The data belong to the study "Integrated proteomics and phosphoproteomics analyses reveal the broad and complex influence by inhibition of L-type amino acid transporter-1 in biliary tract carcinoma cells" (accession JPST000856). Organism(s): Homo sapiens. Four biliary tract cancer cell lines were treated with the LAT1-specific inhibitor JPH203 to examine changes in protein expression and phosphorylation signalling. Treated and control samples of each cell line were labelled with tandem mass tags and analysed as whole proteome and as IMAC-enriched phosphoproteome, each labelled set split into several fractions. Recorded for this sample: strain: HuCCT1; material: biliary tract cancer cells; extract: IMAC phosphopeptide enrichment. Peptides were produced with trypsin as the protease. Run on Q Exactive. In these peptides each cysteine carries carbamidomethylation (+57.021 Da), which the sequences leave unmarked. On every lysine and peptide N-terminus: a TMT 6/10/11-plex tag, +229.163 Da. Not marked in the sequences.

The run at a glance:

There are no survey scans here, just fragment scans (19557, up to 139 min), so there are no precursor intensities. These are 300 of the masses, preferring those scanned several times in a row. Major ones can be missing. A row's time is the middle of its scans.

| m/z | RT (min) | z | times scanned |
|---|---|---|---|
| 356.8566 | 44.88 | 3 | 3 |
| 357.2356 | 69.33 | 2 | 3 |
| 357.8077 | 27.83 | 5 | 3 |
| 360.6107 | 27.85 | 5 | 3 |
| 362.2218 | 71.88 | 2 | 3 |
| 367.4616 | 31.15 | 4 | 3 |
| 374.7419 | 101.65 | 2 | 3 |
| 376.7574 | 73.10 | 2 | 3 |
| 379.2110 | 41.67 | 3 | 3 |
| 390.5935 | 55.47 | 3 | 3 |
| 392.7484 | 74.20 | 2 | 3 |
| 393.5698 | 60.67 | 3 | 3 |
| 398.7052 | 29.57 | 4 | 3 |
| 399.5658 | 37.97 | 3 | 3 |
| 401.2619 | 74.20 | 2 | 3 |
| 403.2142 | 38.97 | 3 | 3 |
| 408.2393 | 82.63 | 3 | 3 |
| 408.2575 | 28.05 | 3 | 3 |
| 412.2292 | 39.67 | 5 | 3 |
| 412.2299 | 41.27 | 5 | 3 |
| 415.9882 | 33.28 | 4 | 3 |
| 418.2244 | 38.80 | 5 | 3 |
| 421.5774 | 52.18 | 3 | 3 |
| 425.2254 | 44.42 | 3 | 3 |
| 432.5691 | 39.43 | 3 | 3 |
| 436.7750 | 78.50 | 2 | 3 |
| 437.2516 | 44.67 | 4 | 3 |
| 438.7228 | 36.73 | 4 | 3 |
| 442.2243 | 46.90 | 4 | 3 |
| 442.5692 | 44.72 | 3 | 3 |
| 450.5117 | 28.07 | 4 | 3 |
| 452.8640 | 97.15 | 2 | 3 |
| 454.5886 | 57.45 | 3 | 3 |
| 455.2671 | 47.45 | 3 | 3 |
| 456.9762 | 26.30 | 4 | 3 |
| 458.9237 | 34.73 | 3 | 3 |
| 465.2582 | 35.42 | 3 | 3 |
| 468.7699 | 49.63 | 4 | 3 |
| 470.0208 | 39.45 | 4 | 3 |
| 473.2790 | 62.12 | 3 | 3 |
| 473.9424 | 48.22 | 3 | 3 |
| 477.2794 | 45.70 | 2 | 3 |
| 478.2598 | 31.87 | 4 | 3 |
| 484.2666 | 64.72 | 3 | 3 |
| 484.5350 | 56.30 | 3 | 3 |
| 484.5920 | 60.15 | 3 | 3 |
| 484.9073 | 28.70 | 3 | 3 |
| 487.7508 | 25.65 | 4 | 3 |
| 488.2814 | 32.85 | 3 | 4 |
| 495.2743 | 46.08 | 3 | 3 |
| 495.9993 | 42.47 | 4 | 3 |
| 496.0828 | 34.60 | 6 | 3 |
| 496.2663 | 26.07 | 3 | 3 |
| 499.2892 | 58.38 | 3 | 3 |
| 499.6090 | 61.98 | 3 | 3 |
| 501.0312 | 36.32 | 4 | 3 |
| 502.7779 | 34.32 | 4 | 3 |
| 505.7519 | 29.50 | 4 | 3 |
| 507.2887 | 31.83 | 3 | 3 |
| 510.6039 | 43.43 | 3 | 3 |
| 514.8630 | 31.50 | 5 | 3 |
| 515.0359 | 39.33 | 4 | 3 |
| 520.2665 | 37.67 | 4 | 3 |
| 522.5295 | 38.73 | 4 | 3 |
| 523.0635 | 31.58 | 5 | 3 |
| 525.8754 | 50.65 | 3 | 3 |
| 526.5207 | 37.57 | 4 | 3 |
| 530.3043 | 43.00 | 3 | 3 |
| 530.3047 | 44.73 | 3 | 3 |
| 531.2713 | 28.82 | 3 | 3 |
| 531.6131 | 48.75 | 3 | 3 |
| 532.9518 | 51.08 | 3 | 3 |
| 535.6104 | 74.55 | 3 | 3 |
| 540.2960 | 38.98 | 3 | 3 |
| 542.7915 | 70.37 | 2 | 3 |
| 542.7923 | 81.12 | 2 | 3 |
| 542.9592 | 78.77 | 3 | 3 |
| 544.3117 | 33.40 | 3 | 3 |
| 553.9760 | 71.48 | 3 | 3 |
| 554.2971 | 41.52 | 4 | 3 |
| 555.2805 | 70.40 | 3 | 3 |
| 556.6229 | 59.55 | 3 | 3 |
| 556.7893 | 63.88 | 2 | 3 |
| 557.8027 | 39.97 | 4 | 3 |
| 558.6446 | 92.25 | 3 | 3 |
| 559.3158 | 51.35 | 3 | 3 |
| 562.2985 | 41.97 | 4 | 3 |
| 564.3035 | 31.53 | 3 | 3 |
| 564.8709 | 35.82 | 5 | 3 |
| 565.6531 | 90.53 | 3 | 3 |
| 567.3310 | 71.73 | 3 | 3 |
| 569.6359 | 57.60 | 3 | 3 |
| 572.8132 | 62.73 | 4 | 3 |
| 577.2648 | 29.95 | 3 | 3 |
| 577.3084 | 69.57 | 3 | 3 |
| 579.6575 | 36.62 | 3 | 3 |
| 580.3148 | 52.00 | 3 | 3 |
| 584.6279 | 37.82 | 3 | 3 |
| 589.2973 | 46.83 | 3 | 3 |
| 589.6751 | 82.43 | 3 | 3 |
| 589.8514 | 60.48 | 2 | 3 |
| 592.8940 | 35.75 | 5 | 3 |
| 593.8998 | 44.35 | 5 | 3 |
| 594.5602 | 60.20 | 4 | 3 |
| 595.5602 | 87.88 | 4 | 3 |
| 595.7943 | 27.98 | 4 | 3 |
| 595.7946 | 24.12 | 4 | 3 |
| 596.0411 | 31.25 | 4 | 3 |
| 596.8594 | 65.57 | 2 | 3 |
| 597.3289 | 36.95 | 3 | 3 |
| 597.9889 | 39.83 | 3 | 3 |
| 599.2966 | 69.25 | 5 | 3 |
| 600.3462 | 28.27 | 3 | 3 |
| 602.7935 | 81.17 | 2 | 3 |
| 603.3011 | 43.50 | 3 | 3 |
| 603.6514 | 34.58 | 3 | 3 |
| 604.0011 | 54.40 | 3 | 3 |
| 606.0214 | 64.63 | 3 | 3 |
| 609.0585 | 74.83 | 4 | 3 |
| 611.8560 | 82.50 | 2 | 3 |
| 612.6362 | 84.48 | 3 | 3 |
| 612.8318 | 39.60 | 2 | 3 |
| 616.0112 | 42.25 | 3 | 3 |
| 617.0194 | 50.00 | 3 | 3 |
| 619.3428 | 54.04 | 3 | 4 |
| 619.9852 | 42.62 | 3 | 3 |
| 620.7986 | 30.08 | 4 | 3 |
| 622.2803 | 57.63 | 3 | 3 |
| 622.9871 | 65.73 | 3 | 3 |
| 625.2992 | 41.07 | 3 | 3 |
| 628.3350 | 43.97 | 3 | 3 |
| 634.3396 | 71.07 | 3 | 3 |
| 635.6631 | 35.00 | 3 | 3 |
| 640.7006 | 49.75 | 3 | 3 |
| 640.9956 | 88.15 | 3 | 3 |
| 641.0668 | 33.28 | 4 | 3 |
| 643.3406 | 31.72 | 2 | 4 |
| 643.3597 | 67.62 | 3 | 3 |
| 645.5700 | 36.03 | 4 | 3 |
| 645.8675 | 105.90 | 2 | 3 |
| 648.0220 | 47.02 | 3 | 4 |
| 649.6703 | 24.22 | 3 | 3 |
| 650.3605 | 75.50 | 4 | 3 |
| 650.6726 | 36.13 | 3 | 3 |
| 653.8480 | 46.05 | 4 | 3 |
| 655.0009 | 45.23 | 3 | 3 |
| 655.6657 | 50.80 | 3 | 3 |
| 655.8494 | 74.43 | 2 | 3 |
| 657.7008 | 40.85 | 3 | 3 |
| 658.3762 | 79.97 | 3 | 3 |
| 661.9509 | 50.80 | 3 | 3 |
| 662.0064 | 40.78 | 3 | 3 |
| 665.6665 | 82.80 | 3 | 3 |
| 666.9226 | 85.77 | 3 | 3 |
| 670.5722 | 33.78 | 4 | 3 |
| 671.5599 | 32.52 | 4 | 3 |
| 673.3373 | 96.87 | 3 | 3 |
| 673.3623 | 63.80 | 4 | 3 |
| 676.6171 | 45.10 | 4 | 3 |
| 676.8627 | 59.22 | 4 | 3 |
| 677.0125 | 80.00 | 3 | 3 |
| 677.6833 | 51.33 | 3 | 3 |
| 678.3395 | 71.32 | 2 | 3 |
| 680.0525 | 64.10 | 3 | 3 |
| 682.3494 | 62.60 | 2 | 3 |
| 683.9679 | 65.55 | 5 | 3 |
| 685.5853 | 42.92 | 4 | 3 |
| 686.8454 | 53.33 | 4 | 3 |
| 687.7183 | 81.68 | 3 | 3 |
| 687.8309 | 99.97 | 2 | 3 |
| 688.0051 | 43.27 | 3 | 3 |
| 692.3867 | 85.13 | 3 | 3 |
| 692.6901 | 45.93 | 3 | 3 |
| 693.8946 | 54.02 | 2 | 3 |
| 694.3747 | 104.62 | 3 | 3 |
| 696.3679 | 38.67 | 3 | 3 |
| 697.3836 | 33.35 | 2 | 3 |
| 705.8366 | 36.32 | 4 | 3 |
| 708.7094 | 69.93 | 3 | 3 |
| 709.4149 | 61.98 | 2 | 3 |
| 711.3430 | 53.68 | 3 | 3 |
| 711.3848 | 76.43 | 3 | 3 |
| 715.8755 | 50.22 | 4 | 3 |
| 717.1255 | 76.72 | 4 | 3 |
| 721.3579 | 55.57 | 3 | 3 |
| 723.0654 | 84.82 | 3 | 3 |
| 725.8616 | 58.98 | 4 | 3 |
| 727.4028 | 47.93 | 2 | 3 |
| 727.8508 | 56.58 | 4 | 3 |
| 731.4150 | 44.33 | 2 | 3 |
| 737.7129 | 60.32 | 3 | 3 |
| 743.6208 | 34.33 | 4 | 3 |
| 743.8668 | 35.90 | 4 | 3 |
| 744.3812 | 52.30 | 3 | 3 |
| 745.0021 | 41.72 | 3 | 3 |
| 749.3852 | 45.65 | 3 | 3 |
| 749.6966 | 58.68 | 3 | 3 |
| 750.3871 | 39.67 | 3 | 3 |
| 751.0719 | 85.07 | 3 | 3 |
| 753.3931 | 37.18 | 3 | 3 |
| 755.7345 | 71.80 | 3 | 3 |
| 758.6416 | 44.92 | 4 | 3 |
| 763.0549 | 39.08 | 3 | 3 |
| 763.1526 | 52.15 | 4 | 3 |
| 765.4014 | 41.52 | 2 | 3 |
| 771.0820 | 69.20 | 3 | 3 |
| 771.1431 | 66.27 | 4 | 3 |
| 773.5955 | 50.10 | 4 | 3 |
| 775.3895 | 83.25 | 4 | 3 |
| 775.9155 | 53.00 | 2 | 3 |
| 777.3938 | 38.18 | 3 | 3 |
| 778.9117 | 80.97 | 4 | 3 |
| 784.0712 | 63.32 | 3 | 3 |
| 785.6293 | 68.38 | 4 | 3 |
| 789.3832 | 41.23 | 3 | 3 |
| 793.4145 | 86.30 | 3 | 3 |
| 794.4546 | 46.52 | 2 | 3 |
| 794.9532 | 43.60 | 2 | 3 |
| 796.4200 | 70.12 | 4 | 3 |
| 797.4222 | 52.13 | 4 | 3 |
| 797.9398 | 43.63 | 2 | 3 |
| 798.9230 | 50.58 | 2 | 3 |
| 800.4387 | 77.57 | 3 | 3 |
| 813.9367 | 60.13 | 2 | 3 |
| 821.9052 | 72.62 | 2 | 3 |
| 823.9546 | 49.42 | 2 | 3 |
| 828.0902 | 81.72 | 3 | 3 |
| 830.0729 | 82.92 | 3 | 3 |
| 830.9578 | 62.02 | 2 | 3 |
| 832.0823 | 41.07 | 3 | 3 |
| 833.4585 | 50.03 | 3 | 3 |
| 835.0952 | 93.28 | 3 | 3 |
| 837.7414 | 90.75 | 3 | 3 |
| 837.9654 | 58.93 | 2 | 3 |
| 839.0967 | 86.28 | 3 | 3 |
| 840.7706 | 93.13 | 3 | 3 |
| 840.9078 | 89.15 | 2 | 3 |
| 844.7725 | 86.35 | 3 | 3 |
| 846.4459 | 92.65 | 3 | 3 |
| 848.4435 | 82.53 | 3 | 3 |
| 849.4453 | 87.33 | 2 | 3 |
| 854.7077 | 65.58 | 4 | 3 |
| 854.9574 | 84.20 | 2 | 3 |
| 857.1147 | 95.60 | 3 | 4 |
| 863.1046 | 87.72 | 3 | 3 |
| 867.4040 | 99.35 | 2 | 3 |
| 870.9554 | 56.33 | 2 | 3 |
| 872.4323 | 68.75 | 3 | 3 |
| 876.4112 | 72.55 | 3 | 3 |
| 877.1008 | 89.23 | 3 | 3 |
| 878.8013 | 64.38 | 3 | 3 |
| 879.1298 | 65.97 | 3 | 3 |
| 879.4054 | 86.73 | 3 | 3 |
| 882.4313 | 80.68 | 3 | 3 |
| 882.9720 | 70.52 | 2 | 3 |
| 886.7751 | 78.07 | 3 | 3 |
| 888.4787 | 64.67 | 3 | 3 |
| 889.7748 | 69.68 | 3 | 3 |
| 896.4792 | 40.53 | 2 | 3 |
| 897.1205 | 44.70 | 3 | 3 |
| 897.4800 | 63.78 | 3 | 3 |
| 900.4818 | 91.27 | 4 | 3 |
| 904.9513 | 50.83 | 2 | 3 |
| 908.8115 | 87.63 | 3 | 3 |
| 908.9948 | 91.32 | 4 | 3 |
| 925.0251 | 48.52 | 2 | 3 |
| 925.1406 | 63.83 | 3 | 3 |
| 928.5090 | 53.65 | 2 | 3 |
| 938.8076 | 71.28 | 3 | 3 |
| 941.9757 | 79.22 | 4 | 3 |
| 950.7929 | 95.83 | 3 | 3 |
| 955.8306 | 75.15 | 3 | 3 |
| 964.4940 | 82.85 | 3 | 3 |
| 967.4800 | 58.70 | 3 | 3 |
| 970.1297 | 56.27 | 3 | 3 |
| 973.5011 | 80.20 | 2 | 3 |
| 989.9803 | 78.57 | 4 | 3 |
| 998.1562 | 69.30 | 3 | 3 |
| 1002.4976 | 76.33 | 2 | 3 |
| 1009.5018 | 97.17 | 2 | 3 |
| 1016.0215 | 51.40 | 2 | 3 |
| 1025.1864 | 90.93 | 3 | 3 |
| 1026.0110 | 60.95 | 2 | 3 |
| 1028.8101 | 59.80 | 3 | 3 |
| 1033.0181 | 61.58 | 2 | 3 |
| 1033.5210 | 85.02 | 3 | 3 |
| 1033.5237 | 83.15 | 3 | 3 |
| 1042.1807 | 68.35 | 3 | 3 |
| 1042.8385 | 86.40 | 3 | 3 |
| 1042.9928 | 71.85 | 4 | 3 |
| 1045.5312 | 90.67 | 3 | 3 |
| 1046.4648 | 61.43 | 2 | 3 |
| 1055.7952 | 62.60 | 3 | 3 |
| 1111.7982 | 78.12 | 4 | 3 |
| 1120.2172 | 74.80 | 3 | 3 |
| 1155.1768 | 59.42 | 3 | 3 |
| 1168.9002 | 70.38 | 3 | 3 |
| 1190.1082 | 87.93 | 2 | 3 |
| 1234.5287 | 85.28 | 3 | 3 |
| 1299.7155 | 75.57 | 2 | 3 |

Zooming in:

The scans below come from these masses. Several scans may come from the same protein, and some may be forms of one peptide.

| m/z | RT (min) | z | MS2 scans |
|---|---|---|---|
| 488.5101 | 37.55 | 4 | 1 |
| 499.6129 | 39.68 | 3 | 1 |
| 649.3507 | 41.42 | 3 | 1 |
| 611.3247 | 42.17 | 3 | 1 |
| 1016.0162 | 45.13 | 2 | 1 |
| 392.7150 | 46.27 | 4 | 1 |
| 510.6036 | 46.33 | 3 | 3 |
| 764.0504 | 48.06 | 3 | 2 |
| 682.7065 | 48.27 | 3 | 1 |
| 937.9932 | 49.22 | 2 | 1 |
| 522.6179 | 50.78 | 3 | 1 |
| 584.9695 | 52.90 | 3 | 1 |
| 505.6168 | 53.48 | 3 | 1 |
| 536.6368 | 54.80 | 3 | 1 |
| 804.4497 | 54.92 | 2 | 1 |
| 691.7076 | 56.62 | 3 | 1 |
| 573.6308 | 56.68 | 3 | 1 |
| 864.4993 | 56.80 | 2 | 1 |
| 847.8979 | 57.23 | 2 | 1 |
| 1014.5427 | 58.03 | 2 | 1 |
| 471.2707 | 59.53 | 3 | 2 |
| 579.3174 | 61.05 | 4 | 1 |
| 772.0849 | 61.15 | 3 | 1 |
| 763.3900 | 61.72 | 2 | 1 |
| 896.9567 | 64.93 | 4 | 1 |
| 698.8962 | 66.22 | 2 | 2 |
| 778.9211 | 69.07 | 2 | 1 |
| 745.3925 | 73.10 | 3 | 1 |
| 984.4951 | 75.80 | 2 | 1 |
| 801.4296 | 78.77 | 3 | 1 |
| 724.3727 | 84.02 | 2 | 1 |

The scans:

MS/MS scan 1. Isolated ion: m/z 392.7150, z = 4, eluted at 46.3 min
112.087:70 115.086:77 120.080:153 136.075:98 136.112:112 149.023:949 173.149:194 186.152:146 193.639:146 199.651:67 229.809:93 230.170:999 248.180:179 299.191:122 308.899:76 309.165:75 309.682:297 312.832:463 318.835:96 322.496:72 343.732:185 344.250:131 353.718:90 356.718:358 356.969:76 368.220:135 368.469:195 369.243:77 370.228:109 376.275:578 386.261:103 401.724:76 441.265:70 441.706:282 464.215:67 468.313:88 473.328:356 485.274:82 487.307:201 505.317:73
Peptide: no reliable match

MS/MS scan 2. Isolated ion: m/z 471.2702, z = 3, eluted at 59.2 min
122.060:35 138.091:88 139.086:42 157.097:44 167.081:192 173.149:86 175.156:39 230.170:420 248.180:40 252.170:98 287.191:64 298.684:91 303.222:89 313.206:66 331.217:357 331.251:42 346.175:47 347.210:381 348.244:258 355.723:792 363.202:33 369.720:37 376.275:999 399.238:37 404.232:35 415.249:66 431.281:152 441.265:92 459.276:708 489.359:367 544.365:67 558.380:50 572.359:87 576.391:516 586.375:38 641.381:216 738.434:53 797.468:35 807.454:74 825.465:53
Peptide: TQLS[Phospho]PSIK [99%]
Explained peaks: 230.17 intact tag, 303.22 a1, 331.22 b1, 376.28 y1, 431.28 a2, 441.27 b2-H2O, 459.28 b2, 489.36 y2, 544.37 a3, 558.38 y3-H2O, 572.36 b3, 576.39 y3, 641.38 b4-H3PO4, 738.43 b5-H3PO4, 825.47 b6-H3PO4

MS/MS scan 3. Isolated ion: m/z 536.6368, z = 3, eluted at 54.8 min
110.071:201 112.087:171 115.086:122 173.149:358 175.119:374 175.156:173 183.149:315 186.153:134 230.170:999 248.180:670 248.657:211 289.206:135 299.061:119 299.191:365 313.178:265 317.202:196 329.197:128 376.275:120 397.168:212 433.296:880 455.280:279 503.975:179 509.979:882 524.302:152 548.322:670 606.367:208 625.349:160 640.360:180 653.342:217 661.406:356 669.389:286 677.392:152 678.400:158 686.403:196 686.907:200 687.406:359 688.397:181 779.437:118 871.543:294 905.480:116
Peptide: S[Phospho]PSRPILDGK [98%]
Explained peaks: 112.09 imm R-NH3, 230.17 intact tag, 376.28 y1, 397.17 b1, 433.30 y2, 503.98 precursor-H3PO4^3, 548.32 y3, 606.37 y9^2, 661.41 y4, 871.54 y6

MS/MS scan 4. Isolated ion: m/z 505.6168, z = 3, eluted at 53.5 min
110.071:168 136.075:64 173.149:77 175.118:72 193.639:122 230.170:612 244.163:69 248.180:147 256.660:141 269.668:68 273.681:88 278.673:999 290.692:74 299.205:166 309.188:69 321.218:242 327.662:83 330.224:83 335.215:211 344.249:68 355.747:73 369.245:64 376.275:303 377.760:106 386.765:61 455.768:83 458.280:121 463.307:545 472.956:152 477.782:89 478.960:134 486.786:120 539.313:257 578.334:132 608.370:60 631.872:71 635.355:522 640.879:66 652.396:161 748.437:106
Peptide: RTS[Phospho]LGEVSK [95%]
Explained peaks: 193.64 b1^2, 230.17 intact tag, 244.16 b2^2, 278.67 b3-H3PO4^2, 327.66 b3^2, 335.22 b4-H3PO4^2, 376.28 y1, 463.31 y2, 472.96 precursor-H3PO4^3, 477.78 b7-H3PO4^2, 748.44 y5

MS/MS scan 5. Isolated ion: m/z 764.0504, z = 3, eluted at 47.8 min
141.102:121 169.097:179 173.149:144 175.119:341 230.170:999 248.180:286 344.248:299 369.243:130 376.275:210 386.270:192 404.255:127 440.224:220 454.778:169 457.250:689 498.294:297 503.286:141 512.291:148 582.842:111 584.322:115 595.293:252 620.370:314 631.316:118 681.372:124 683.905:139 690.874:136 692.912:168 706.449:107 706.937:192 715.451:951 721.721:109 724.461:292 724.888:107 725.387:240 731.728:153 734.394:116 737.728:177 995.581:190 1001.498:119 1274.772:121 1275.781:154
Peptide: RPPGPTTSPAST[Phospho]SLSSPGQR [35%]; or RPPGPTTSPAS[Phospho]TSLSSPGQR [20%]; or RPPGPTTS[Phospho]PASTSLSSPGQR [15%]; or RPPGPTTSPASTS[Phospho]LSSPGQR [10%]; or none of these [20%]
The site of the modification is ambiguous.
Explained peaks (top candidate): 175.12 y1, 230.17 intact tag, 386.27 b1, 440.22 y4-NH3, 457.25 y4, 503.29 b8-H2O^2, 512.29 b8^2, 620.37 b4-NH3, 631.32 y6, 681.37 b12-H3PO4^2, 724.89 b13-H3PO4^2, 1001.50 y10-H3PO4

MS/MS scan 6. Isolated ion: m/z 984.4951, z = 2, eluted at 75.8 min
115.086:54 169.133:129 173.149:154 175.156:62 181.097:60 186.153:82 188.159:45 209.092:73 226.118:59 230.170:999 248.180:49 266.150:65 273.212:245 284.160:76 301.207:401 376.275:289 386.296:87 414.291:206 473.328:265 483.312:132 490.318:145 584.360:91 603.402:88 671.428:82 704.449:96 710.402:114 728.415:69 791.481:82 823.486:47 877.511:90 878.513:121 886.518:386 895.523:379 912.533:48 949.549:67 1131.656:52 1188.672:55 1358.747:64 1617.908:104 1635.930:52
Peptide: AIS[Phospho]TGS[Phospho]LASSTLNK [80%]; or AIS[Phospho]TGSLAS[Phospho]STLNK [10%]; or AIST[Phospho]GS[Phospho]LASSTLNK [5%]
The site of the modification is ambiguous.
Explained peaks (top candidate): 230.17 intact tag, 273.21 a1, 301.21 b1, 376.28 y1, 386.30 a2, 414.29 b2, 483.31 b3-H3PO4, 490.32 y2, 584.36 b4-H3PO4, 603.40 y3, 704.45 y4, 791.48 y5, 878.51 y6, 949.55 y7, 1131.66 y9-H3PO4, 1188.67 y10-H3PO4

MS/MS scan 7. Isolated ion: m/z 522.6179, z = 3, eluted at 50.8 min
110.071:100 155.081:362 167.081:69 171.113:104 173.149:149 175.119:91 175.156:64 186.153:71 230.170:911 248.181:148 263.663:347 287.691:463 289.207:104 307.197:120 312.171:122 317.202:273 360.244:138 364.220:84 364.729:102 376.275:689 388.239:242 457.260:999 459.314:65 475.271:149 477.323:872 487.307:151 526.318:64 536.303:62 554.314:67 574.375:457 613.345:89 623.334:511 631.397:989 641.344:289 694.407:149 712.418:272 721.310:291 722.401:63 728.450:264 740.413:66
Peptide: SAS[Phospho]PSVPGPTK [80%]; or SASPS[Phospho]VPGPTK [20%]
The site of the modification is ambiguous.
Explained peaks (top candidate): 155.08 int(PG), 230.17 intact tag, 287.69 y3^2, 289.21 a1, 307.20 y4-H2O^2, 317.20 b1, 360.24 a2, 364.73 y5^2, 376.28 y1, 388.24 b2, 457.26 b3-H3PO4, 459.31 y2-H2O, 477.32 y2, 554.31 b4-H3PO4, 574.38 y3, 631.40 y4, 641.34 b5-H3PO4, 721.31 b5-H2O, 728.45 y5, 740.41 b6-H3PO4

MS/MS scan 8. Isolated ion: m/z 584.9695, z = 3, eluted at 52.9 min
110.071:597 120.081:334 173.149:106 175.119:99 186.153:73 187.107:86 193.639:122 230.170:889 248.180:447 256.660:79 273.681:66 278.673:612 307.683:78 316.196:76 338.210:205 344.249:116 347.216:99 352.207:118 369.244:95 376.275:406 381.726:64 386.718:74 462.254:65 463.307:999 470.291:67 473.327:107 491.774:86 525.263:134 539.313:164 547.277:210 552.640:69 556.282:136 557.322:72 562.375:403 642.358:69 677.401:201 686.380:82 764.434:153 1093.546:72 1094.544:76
Peptide: RTS[Phospho]FSTSDVSK [95%]
Explained peaks: 120.08 imm F, 187.11 int(VS), 193.64 b1^2, 230.17 intact tag, 278.67 b3-H3PO4^2, 352.21 b4-H3PO4^2, 376.28 y1, 463.31 y2, 470.29 b2-NH3, 547.28 b8-H3PO4^2, 562.38 y3, 677.40 y4, 764.43 y5, 1093.55 b8-H3PO4, 1094.54 b8-H3PO4+i

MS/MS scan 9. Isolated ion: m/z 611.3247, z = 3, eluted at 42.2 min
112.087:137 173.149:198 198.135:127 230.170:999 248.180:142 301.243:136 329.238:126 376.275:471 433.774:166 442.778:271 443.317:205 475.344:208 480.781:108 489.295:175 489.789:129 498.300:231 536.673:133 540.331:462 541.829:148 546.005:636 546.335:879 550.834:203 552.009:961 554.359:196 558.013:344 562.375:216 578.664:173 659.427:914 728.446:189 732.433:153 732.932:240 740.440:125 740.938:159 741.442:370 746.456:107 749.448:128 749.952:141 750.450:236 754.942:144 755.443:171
Peptide: VRS[Phospho]PTRS[Phospho]PSVK [60%]; or VRS[Phospho]PT[Phospho]RSPSVK [35%]
The site of the modification is ambiguous.
Explained peaks (top candidate): 112.09 imm R-NH3, 230.17 intact tag, 301.24 a1, 329.24 b1, 376.28 y1, 442.78 y6-H3PO4^2, 475.34 y2, 541.83 y8-H3PO4^2, 554.36 b3-H3PO4, 562.38 y3, 578.66 precursor-H3PO4^3, 659.43 y4, 728.45 y5-H3PO4

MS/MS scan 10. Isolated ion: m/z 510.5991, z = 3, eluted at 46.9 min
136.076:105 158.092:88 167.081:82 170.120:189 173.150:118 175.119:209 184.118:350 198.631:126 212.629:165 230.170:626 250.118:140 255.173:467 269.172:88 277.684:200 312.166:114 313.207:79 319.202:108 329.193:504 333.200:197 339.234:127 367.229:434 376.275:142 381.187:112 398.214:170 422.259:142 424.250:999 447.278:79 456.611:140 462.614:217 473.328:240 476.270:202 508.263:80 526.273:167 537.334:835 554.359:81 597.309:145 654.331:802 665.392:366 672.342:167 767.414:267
Peptide: HGLQLGAQS[Phospho]PGR [99%]
Explained peaks: 158.09 y1-NH3, 175.12 y1, 184.12 b1^2, 212.63 b2^2, 230.17 intact tag, 269.17 b3^2, 312.17 y3-NH3, 329.19 y3, 333.20 b4^2, 339.23 a1, 367.23 b1, 398.21 y4-H3PO4, 424.25 b2, 526.27 y5-H3PO4, 537.33 b3, 597.31 y6-H3PO4, 654.33 y7-H3PO4, 665.39 b4, 767.41 y8-H3PO4

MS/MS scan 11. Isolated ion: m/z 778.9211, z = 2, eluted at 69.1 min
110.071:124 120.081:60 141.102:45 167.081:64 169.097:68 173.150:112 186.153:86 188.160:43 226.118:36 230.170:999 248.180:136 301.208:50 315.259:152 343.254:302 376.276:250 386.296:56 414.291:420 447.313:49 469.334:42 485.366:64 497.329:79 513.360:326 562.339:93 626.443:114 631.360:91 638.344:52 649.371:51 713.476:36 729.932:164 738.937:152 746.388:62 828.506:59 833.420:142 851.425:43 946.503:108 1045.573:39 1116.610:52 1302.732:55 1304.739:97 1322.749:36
Peptide: LAVISDS[Phospho]GEK [95%]
Explained peaks: 230.17 intact tag, 315.26 a1, 343.25 b1, 376.28 y1, 386.30 a2, 414.29 b2, 485.37 a3, 513.36 b3, 562.34 y3, 626.44 b4, 631.36 y4-H3PO4, 713.48 b5, 729.93 precursor-H3PO4^2, 746.39 y5-H3PO4, 828.51 b6, 833.42 y6-H3PO4, 946.50 y7-H3PO4, 1045.57 y8-H3PO4, 1116.61 y9-H3PO4

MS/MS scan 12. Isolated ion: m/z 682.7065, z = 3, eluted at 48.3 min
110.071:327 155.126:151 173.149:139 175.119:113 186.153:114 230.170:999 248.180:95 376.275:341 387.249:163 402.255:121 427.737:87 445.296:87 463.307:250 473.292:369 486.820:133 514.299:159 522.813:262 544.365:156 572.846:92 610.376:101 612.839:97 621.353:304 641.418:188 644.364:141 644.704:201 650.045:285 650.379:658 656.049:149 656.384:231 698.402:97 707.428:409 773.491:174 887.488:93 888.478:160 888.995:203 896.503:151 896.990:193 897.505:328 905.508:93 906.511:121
Peptide: KADRDQS[Phospho]PFSK [99%]
Explained peaks: 230.17 intact tag, 376.28 y1, 387.25 b3^2, 445.30 y2-H2O, 463.31 y2, 514.30 b5-NH3^2, 522.81 b5^2, 610.38 y3, 621.35 b7-H3PO4^2, 650.05 precursor-H3PO4^3, 650.38 precursor-H3PO4^3+i, 707.43 y4, 773.49 b3

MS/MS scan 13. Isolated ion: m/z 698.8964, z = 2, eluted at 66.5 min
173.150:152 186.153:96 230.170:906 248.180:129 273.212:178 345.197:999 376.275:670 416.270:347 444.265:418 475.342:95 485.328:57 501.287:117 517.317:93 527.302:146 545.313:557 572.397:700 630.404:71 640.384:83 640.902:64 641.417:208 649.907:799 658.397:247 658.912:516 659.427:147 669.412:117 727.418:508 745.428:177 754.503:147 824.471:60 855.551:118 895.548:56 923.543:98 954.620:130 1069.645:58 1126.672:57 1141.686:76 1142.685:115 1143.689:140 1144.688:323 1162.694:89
Peptide: DVTLS[Phospho]PVK [99%]
Explained peaks: 230.17 intact tag, 345.20 b1, 376.28 y1, 416.27 a2, 444.27 b2, 475.34 y2, 517.32 a3, 527.30 b3-H2O, 545.31 b3, 572.40 y3, 630.40 a4, 640.38 b4-H2O, 641.42 y4-H3PO4, 649.91 precursor-H3PO4^2, 658.40 b4, 727.42 b5-H3PO4, 754.50 y5-H3PO4, 824.47 b6-H3PO4, 855.55 y6-H3PO4, 923.54 b7-H3PO4, 954.62 y7-H3PO4

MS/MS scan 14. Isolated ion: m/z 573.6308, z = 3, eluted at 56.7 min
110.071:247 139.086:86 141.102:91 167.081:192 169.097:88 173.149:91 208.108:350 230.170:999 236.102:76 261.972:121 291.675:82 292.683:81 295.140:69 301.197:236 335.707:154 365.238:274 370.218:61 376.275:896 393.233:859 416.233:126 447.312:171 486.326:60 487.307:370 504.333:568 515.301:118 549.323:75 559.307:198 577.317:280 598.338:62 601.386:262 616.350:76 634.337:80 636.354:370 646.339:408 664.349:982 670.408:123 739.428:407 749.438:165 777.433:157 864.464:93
Peptide: YPSSISSS[Phospho]PQK [95%]
Explained peaks: 230.17 intact tag, 292.68 y3-NH3^2, 301.20 y3^2, 335.71 y4-H3PO4^2, 365.24 a1, 376.28 y1, 393.23 b1, 486.33 y2-H2O, 487.31 y2-NH3, 504.33 y2, 549.32 a3, 559.31 b3-H2O, 577.32 b3, 601.39 y3, 636.35 a4, 646.34 b4-H2O, 664.35 b4, 670.41 y4-H3PO4, 749.44 a5, 777.43 b5, 864.46 b6

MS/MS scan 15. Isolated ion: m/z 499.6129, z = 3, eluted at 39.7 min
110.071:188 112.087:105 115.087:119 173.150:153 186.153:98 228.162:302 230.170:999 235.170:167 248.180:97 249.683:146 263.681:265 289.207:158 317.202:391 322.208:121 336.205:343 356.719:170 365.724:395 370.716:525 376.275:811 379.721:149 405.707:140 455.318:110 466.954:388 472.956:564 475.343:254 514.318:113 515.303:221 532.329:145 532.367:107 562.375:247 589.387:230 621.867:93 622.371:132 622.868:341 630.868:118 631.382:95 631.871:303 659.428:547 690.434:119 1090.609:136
Peptide: SPTRS[Phospho]PSVK [99%]
Explained peaks: 112.09 imm R-NH3, 230.17 intact tag, 289.21 a1, 317.20 b1, 336.21 b4^2, 370.72 b5-H3PO4^2, 376.28 y1, 466.95 precursor-H3PO4^3, 475.34 y2, 515.30 b3, 562.38 y3, 659.43 y4

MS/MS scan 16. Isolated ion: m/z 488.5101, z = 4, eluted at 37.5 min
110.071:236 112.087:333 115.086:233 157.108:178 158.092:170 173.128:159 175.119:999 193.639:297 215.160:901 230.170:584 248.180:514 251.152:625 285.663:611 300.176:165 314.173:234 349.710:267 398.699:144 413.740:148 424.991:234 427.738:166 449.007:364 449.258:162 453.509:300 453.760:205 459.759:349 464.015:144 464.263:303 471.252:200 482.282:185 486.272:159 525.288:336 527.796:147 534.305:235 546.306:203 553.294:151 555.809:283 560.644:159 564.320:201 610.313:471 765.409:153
Peptide: RDS[Phospho]GVGASLTRPNRR [95%]
Explained peaks: 112.09 imm R-NH3, 157.11 y1-H2O, 158.09 y1-NH3, 175.12 y1, 193.64 b1^2, 230.17 intact tag, 251.15 b2^2, 285.66 b3-H3PO4^2, 314.17 b4-H3PO4^2, 349.71 y5^2, 427.74 b7-H3PO4^2, 464.02 precursor-H3PO4^4, 464.26 precursor-H3PO4^4+i, 471.25 b8-H3PO4^2, 525.29 y4-NH3, 527.80 b9-H3PO4^2, 555.81 y10-NH3^2, 564.32 y10^2

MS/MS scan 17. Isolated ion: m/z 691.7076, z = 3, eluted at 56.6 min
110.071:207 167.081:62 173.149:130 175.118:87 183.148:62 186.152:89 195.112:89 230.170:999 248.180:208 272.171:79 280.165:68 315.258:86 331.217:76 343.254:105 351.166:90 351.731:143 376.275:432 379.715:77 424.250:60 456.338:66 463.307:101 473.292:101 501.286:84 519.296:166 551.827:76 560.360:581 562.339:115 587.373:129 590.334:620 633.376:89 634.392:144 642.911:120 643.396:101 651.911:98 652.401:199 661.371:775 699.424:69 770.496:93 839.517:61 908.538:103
Peptide: TSTAAPPPPSS[Phospho]PLPSK [90%]; or TSTAAPPPPS[Phospho]SPLPSK [10%]
The site of the modification is ambiguous.
Explained peaks (top candidate): 195.11 int(PP), 230.17 intact tag, 272.17 y3-NH3^2, 331.22 b1, 376.28 y1, 463.31 y2, 501.29 b3-H2O, 519.30 b3, 560.36 y3, 562.34 a4, 590.33 b4, 633.38 a5, 661.37 b5, 770.50 y5, 839.52 y6-H3PO4

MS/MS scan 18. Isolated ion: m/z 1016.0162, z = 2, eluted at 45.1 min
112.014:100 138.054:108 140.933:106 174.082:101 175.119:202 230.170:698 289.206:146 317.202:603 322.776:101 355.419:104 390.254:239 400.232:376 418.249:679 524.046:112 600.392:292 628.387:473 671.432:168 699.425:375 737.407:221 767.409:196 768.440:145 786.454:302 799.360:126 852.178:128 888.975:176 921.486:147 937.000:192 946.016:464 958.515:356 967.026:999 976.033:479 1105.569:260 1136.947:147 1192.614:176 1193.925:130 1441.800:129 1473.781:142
Peptide: STPLASPSPSPGRS[Phospho]PQR [80%]; or STPLASPS[Phospho]PSPGRSPQR [5%]; or none of these [15%]
The site of the modification is ambiguous.
Explained peaks (top candidate): 175.12 y1, 230.17 intact tag, 289.21 a1, 317.20 b1, 390.25 a2, 400.23 y3, 418.25 b2, 600.39 a4, 628.39 b4, 671.43 a5, 699.43 b5, 767.41 b14-H3PO4^2, 768.44 b6-H2O, 786.45 b6, 967.03 precursor-H3PO4^2

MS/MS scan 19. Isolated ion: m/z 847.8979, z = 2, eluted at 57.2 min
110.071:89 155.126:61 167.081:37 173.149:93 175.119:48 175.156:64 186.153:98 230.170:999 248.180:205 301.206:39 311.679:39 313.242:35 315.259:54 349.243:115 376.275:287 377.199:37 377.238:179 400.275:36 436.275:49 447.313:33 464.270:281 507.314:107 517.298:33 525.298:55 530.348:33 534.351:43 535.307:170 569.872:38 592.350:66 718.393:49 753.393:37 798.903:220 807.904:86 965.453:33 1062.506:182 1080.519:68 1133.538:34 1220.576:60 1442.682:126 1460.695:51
Peptide: FSAPSCGS[Phospho]SEK [85%]; or FSAPS[Phospho]CGSSEK [10%]
The site of the modification is ambiguous.
Explained peaks (top candidate): 230.17 intact tag, 349.24 a1, 376.28 y1, 377.24 b1, 436.28 a2, 464.27 b2, 507.31 a3, 517.30 b3-H2O, 535.31 b3, 592.35 y3, 718.39 y5-H3PO4, 798.90 precursor-H3PO4^2, 965.45 y7-H3PO4, 1062.51 y8-H3PO4, 1133.54 y9-H3PO4, 1220.58 y10-H3PO4

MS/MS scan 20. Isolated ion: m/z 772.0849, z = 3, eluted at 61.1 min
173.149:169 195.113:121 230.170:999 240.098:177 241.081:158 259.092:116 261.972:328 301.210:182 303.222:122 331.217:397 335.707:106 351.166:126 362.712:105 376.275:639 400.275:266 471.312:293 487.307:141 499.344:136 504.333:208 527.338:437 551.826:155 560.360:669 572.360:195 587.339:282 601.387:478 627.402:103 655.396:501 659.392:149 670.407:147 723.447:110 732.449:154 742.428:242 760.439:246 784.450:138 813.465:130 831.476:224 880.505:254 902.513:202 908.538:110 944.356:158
Against scan 17, the neutral mass is about 241.13 Da heavier. Shared peaks include scan 17's y1 and y3. Moved by the same mass: scan 17's b1 to 572.36 (b4 here), b3 to 760.44 (b6 here), b4 to 831.48 (b7 here), b5 to 902.51 (b8 here).
Peptide: AVATSTAAPPPPSS[Phospho]PLPSK [85%]; or AVATSTAAPPPPS[Phospho]SPLPSK [15%]
The site of the modification is ambiguous.
Explained peaks (top candidate): 230.17 intact tag, 301.21 b1, 376.28 y1, 400.28 b2, 471.31 b3, 560.36 y3, 572.36 b4, 659.39 b5, 732.45 a6, 742.43 b6-H2O, 760.44 b6, 813.47 b7-H2O, 831.48 b7, 902.51 b8

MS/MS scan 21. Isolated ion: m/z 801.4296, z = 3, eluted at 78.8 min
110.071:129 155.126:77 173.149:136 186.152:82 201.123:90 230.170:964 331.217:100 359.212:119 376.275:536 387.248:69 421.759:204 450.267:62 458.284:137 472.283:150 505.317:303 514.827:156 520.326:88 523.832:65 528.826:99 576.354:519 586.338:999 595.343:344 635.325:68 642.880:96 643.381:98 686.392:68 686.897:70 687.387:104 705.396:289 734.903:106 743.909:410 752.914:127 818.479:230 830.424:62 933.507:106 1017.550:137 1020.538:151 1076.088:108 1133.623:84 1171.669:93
Peptide: EKGS[Phospho]TLDLSDLEAEK [95%]
Explained peaks: 201.12 int(LS), 230.17 intact tag, 331.22 a1, 359.21 b1, 376.28 y1, 387.25 b3^2, 421.76 b4-H3PO4^2, 472.28 b5-H3PO4^2, 505.32 y2, 528.83 b6-H3PO4^2, 576.35 y3, 586.34 b7-H3PO4^2, 635.33 b7^2, 642.88 b8-H3PO4^2, 643.38 b8-H3PO4^2+i, 686.39 b9-H3PO4^2, 686.90 b9-H3PO4^2+i, 687.39 y4-H2O, 705.40 y4, 743.91 b10-H3PO4^2, 818.48 y5, 933.51 y6, 1020.54 y7, 1133.62 y8, 1171.67 b7-H3PO4

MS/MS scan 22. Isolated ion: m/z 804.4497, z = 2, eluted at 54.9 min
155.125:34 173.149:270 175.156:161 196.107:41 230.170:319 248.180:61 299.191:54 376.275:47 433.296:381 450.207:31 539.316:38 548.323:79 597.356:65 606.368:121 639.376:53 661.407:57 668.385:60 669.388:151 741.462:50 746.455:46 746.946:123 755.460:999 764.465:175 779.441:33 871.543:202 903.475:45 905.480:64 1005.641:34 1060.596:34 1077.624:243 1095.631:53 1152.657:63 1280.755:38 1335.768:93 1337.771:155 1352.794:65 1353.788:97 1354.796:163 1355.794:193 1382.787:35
The same neutral mass as scan 3, in a different charge state and at about the same time. Recurring here: that scan's y1, y2, y3, y4, y6 and y9^2.
Peptide: S[Phospho]PSRPILDGK [98%]
Explained peaks: 230.17 intact tag, 376.28 y1, 433.30 y2, 539.32 b8-H3PO4^2, 548.32 y3, 606.37 y9^2, 639.38 b4-H3PO4, 661.41 y4, 755.46 precursor-H3PO4^2, 871.54 y6, 1077.62 b8-H3PO4

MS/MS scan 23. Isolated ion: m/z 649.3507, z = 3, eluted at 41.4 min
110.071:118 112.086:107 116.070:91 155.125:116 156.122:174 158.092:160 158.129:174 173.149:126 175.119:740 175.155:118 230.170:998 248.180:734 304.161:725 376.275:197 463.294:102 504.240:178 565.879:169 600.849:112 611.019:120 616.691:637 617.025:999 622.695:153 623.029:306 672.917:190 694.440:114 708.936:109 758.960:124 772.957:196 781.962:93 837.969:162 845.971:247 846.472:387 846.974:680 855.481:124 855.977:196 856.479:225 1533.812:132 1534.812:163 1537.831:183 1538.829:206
Peptide: KKGEMT[Phospho]AEER [90%]
Explained peaks: 112.09 imm R-NH3, 158.09 y1-NH3, 175.12 y1, 230.17 intact tag, 304.16 y2, 504.24 y4, 565.88 b4^2, 616.69 precursor-H3PO4^3, 617.03 precursor-H3PO4^3+i, 672.92 b6-H3PO4^2, 772.96 b8-H3PO4^2

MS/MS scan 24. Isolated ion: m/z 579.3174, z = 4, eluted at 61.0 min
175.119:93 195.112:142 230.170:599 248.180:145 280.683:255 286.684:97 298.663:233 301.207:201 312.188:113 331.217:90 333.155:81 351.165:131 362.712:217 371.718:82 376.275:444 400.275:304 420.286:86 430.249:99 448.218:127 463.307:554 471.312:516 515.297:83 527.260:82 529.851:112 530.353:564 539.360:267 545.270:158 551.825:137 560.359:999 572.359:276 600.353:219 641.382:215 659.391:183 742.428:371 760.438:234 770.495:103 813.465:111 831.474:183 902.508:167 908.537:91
Same neutral mass as scan 20, at another charge and at about the same time. The peaks in common include scan 20's b3, b4, b5, b6, b7, b8, y1 and y3.
Peptide: AVATSTAAPPPPSS[Phospho]PLPSK [80%]; or AVATSTAAPPPPS[Phospho]SPLPSK [20%]
The site of the modification is ambiguous.
Explained peaks (top candidate): 195.11 int(PP), 230.17 intact tag, 280.68 y3^2, 301.21 b1, 376.28 y1, 400.28 b2, 463.31 y2, 471.31 b3, 560.36 y3, 572.36 b4, 641.38 b5-H2O, 659.39 b5, 742.43 b6-H2O, 760.44 b6, 770.50 y5, 813.47 b7-H2O, 831.47 b7, 902.51 b8

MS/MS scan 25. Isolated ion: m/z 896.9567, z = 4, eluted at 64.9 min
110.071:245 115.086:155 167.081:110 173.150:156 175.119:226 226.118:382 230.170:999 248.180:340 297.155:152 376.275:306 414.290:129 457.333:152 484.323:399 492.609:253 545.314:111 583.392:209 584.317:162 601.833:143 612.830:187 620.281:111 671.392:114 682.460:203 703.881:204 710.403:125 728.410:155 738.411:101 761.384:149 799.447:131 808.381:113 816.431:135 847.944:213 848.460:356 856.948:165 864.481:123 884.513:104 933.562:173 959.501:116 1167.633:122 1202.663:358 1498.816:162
Peptide: RVASGPSPGEGIS[Phospho]PQSAQAPQAPGDNHVVPVLR [90%]
Explained peaks: 110.07 imm H, 175.12 y1, 226.12 int(APG), 230.17 intact tag, 297.16 int(QAP), 484.32 y4, 583.39 y5, 584.32 b10^2, 601.83 y11^2, 612.83 b11^2, 620.28 int(PGDNHV), 682.46 y6, 703.88 b13-H3PO4^2, 816.43 b15-H3PO4^2, 884.51 b7, 933.56 y8, 959.50 b18-H3PO4^2, 1167.63 b10, 1202.66 y11, 1498.82 y14

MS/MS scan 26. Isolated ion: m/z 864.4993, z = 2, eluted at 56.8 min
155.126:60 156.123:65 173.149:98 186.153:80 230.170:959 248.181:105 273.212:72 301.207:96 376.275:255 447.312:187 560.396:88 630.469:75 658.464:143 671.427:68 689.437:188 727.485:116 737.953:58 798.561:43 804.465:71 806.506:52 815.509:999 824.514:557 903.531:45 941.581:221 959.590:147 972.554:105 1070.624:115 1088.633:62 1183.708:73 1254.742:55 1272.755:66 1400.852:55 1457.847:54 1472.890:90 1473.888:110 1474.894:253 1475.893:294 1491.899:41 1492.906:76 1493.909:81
Peptide: AKS[Phospho]VDEIAK [99%]
Explained peaks: 230.17 intact tag, 273.21 a1, 301.21 b1, 376.28 y1, 447.31 y2, 560.40 y3, 630.47 a2, 658.46 b2, 671.43 y4-H2O, 689.44 y4, 727.49 b3-H3PO4, 804.47 y5, 815.51 precursor-H3PO4^2, 903.53 y6, 941.58 b5-H3PO4, 972.55 y7-H3PO4, 1070.62 b6-H3PO4, 1183.71 b7-H3PO4, 1254.74 b8-H3PO4

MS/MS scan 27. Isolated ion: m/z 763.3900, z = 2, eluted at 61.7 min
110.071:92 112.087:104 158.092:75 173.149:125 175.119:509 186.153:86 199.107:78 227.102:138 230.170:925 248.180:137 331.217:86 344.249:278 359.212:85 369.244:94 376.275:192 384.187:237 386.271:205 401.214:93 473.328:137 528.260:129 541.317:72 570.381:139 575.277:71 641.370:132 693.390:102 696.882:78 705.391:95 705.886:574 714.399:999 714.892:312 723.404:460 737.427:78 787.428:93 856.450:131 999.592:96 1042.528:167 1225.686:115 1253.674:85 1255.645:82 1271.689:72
Peptide: RWS[Phospho]IVSSPER [99%]
Explained peaks: 112.09 imm R-NH3, 158.09 y1-NH3, 175.12 y1, 230.17 intact tag, 384.19 y3-NH3, 386.27 b1, 401.21 y3, 575.28 y5, 641.37 b3-H3PO4, 714.40 precursor-H3PO4^2, 787.43 y7, 856.45 y8-H3PO4, 1042.53 y9-H3PO4, 1253.67 b9-H3PO4

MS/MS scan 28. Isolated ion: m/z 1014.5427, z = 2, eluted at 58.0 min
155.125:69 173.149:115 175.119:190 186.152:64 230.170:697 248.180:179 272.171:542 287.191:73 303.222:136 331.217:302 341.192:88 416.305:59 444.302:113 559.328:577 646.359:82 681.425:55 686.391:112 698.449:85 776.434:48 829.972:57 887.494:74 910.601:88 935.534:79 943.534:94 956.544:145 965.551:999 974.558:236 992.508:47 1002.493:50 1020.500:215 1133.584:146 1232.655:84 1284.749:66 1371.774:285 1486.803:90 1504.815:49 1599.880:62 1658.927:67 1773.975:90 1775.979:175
Peptide: TLDSGTSEIVKS[Phospho]PR [99%]
Explained peaks: 175.12 y1, 230.17 intact tag, 272.17 y2, 303.22 a1, 331.22 b1, 341.19 y3-H3PO4, 416.31 a2, 444.30 b2, 559.33 b3, 646.36 b4, 686.39 y11-H3PO4^2, 698.45 y4-H3PO4, 829.97 b12-H3PO4^2, 910.60 y6-H3PO4, 965.55 precursor-H3PO4^2, 992.51 a8, 1002.49 b8-H2O, 1020.50 b8, 1133.58 b9, 1232.66 b10, 1284.75 y10-H3PO4, 1371.77 y11-H3PO4, 1486.80 y12-H3PO4, 1599.88 y13-H3PO4, 1658.93 b12-H3PO4

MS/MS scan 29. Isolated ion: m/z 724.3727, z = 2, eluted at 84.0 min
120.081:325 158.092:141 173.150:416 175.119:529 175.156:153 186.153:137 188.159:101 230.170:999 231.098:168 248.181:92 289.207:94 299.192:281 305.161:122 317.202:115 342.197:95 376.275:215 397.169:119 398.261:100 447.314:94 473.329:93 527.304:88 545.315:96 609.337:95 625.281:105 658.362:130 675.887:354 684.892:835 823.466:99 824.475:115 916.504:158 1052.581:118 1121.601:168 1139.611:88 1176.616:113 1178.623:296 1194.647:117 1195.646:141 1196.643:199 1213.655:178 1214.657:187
Peptide: S[Phospho]VELTSSLFR [99%]
Explained peaks: 120.08 imm F, 158.09 y1-NH3, 175.12 y1, 230.17 intact tag, 305.16 y2-NH3, 397.17 b1, 398.26 b2-H3PO4, 527.30 b3-H3PO4, 609.34 y5, 625.28 b3, 823.47 y7

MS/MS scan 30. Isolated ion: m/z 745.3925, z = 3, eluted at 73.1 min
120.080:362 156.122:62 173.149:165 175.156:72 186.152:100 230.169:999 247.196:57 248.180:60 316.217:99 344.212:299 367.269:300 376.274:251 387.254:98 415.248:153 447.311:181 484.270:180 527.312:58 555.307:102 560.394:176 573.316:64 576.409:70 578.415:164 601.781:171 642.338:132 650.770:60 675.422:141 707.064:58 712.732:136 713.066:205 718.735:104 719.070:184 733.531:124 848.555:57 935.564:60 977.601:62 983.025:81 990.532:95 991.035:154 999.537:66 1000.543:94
Peptide: NASAS[Phospho]FQELEDKK [65%]; or NAS[Phospho]ASFQELEDKK [30%]
The site of the modification is ambiguous.
Explained peaks (top candidate): 120.08 imm F, 230.17 intact tag, 316.22 a1, 344.21 b1, 367.27 y2^2, 376.27 y1, 387.25 a2, 415.25 b2, 484.27 b3-H2O, 555.31 b4-H2O, 573.32 b4, 642.34 b5-H3PO4, 712.73 precursor-H3PO4^3, 713.07 precursor-H3PO4^3+i, 733.53 y2, 848.56 y3, 977.60 y4

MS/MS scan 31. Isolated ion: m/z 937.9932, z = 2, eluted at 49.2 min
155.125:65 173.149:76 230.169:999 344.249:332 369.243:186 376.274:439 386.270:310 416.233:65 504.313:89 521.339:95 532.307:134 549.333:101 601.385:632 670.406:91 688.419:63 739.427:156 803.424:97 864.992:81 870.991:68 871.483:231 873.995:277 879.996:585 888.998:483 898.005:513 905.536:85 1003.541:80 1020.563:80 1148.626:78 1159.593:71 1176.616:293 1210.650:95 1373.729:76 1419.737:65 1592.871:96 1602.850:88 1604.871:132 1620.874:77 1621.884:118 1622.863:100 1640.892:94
Against scan 14, this peptide measures about 156.10 Da heavier. Recurring here: that scan's y1 and y3. Moved by the same mass: scan 14's b1 to 549.33 (b2 here), b6 to 1020.56 (b7 here).
Peptide: RYPSSISS[Phospho]SPQK [70%]; or RYPSSISSS[Phospho]PQK [25%]
The site of the modification is ambiguous.
Explained peaks (top candidate): 230.17 intact tag, 376.27 y1, 386.27 b1, 521.34 a2, 532.31 b2-NH3, 549.33 b2, 601.39 y3, 670.41 y4-H2O, 688.42 y4, 803.42 b5-NH3, 889.00 precursor-H3PO4^2, 1003.54 b7-NH3, 1020.56 b7, 1176.62 b9-H3PO4

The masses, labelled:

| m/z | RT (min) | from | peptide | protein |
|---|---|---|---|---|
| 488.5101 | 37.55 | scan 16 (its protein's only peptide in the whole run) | RDS[Phospho]GVGASLTRPNRR | STARD13 (rests on one peptide) |
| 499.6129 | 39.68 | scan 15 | SPTRS[Phospho]PSVK | KMT2A |
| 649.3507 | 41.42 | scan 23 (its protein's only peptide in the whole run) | KKGEMT[Phospho]AEER | DDX27 (rests on one peptide) |
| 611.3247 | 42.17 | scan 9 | VRS[Phospho]PTRS[Phospho]PSVK (site uncertain) | KMT2A |
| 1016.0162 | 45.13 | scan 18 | STPLASPSPSPGRS[Phospho]PQR (site uncertain) | AHCTF1 |
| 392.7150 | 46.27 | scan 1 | unlabelled | - |
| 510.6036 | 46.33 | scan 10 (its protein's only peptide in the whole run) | HGLQLGAQS[Phospho]PGR | ZNF687 (rests on one peptide) |
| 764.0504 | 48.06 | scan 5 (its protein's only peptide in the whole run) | RPPGPTTSPAST[Phospho]SLSSPGQR (only a guess) | PLCB3, if the peptide is right (rests on one peptide) |
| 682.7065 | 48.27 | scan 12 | KADRDQS[Phospho]PFSK | PPIG |
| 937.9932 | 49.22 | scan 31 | RYPSSISS[Phospho]SPQK (site uncertain) | UBAP2L |
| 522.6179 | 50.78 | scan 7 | SAS[Phospho]PSVPGPTK (site uncertain) | KMT2A |
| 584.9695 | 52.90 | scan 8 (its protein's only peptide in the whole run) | RTS[Phospho]FSTSDVSK | MYO9B (rests on one peptide) |
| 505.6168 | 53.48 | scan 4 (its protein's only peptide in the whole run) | RTS[Phospho]LGEVSK | PPP1R9A (rests on one peptide) |
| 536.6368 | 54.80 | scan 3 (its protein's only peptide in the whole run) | S[Phospho]PSRPILDGK | OPHN1 (rests on one peptide) |
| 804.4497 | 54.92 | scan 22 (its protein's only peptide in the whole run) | S[Phospho]PSRPILDGK | OPHN1 (rests on one peptide) |
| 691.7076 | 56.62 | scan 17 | TSTAAPPPPSS[Phospho]PLPSK (site uncertain) | UBAP2L |
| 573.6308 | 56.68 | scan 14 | YPSSISSS[Phospho]PQK | UBAP2L |
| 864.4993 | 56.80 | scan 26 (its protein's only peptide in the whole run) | AKS[Phospho]VDEIAK | FAM83G (rests on one peptide) |
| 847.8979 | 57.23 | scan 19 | FSAPSCGS[Phospho]SEK (site uncertain) | KMT2A |
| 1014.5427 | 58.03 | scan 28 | TLDSGTSEIVKS[Phospho]PR | ESF1 |
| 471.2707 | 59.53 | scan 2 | TQLS[Phospho]PSIK | BOD1L1 |
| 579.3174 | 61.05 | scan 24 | AVATSTAAPPPPSS[Phospho]PLPSK (site uncertain) | UBAP2L |
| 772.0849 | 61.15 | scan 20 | AVATSTAAPPPPSS[Phospho]PLPSK (site uncertain) | UBAP2L |
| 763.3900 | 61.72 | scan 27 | RWS[Phospho]IVSSPER | PTPN13 |
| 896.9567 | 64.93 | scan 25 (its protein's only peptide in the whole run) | RVASGPSPGEGIS[Phospho]PQSAQAPQAPGDNHVVPVLR | MVP (rests on one peptide) |
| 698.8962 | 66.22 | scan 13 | DVTLS[Phospho]PVK | BOD1L1 |
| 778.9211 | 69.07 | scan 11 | LAVISDS[Phospho]GEK | KMT2A |
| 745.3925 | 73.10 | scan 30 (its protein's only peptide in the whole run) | NASAS[Phospho]FQELEDKK (site uncertain) | DNAJC2 (rests on one peptide) |
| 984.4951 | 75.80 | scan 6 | AIS[Phospho]TGS[Phospho]LASSTLNK (site uncertain) | PTPN13 |
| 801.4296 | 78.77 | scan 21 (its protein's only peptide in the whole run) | EKGS[Phospho]TLDLSDLEAEK | SCD (rests on one peptide) |
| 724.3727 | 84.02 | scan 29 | S[Phospho]VELTSSLFR | CTNNB1 |

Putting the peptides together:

- Scans 2 and 13: 2 peptides of Biorientation of chromosomes in cell division protein 1-like 1 (BOD1L1, Q8NFC6). These scans cover residues 1527-1534 and 3016-3023 of its 3051 residues.
- Scans 6 and 27: 2 peptides of Tyrosine-protein phosphatase non-receptor type 13 (PTPN13, Q12923). These scans cover residues 906-919 and 1080-1089 of its 2485 residues.
- Scans 7, 9, 11, 15 and 19: 5 peptides of Histone-lysine N-methyltransferase 2A (KMT2A, Q03164). These scans cover residues 159-169, 451-461, 2949-2958 and 3525-3535 of its 3969 residues.
- Scans 14, 17, 20, 24 and 31: 4 peptides of Ubiquitin-associated protein 2-like (UBAP2L, Q14157). These scans cover residues 441-459 and 601-612 of its 1087 residues.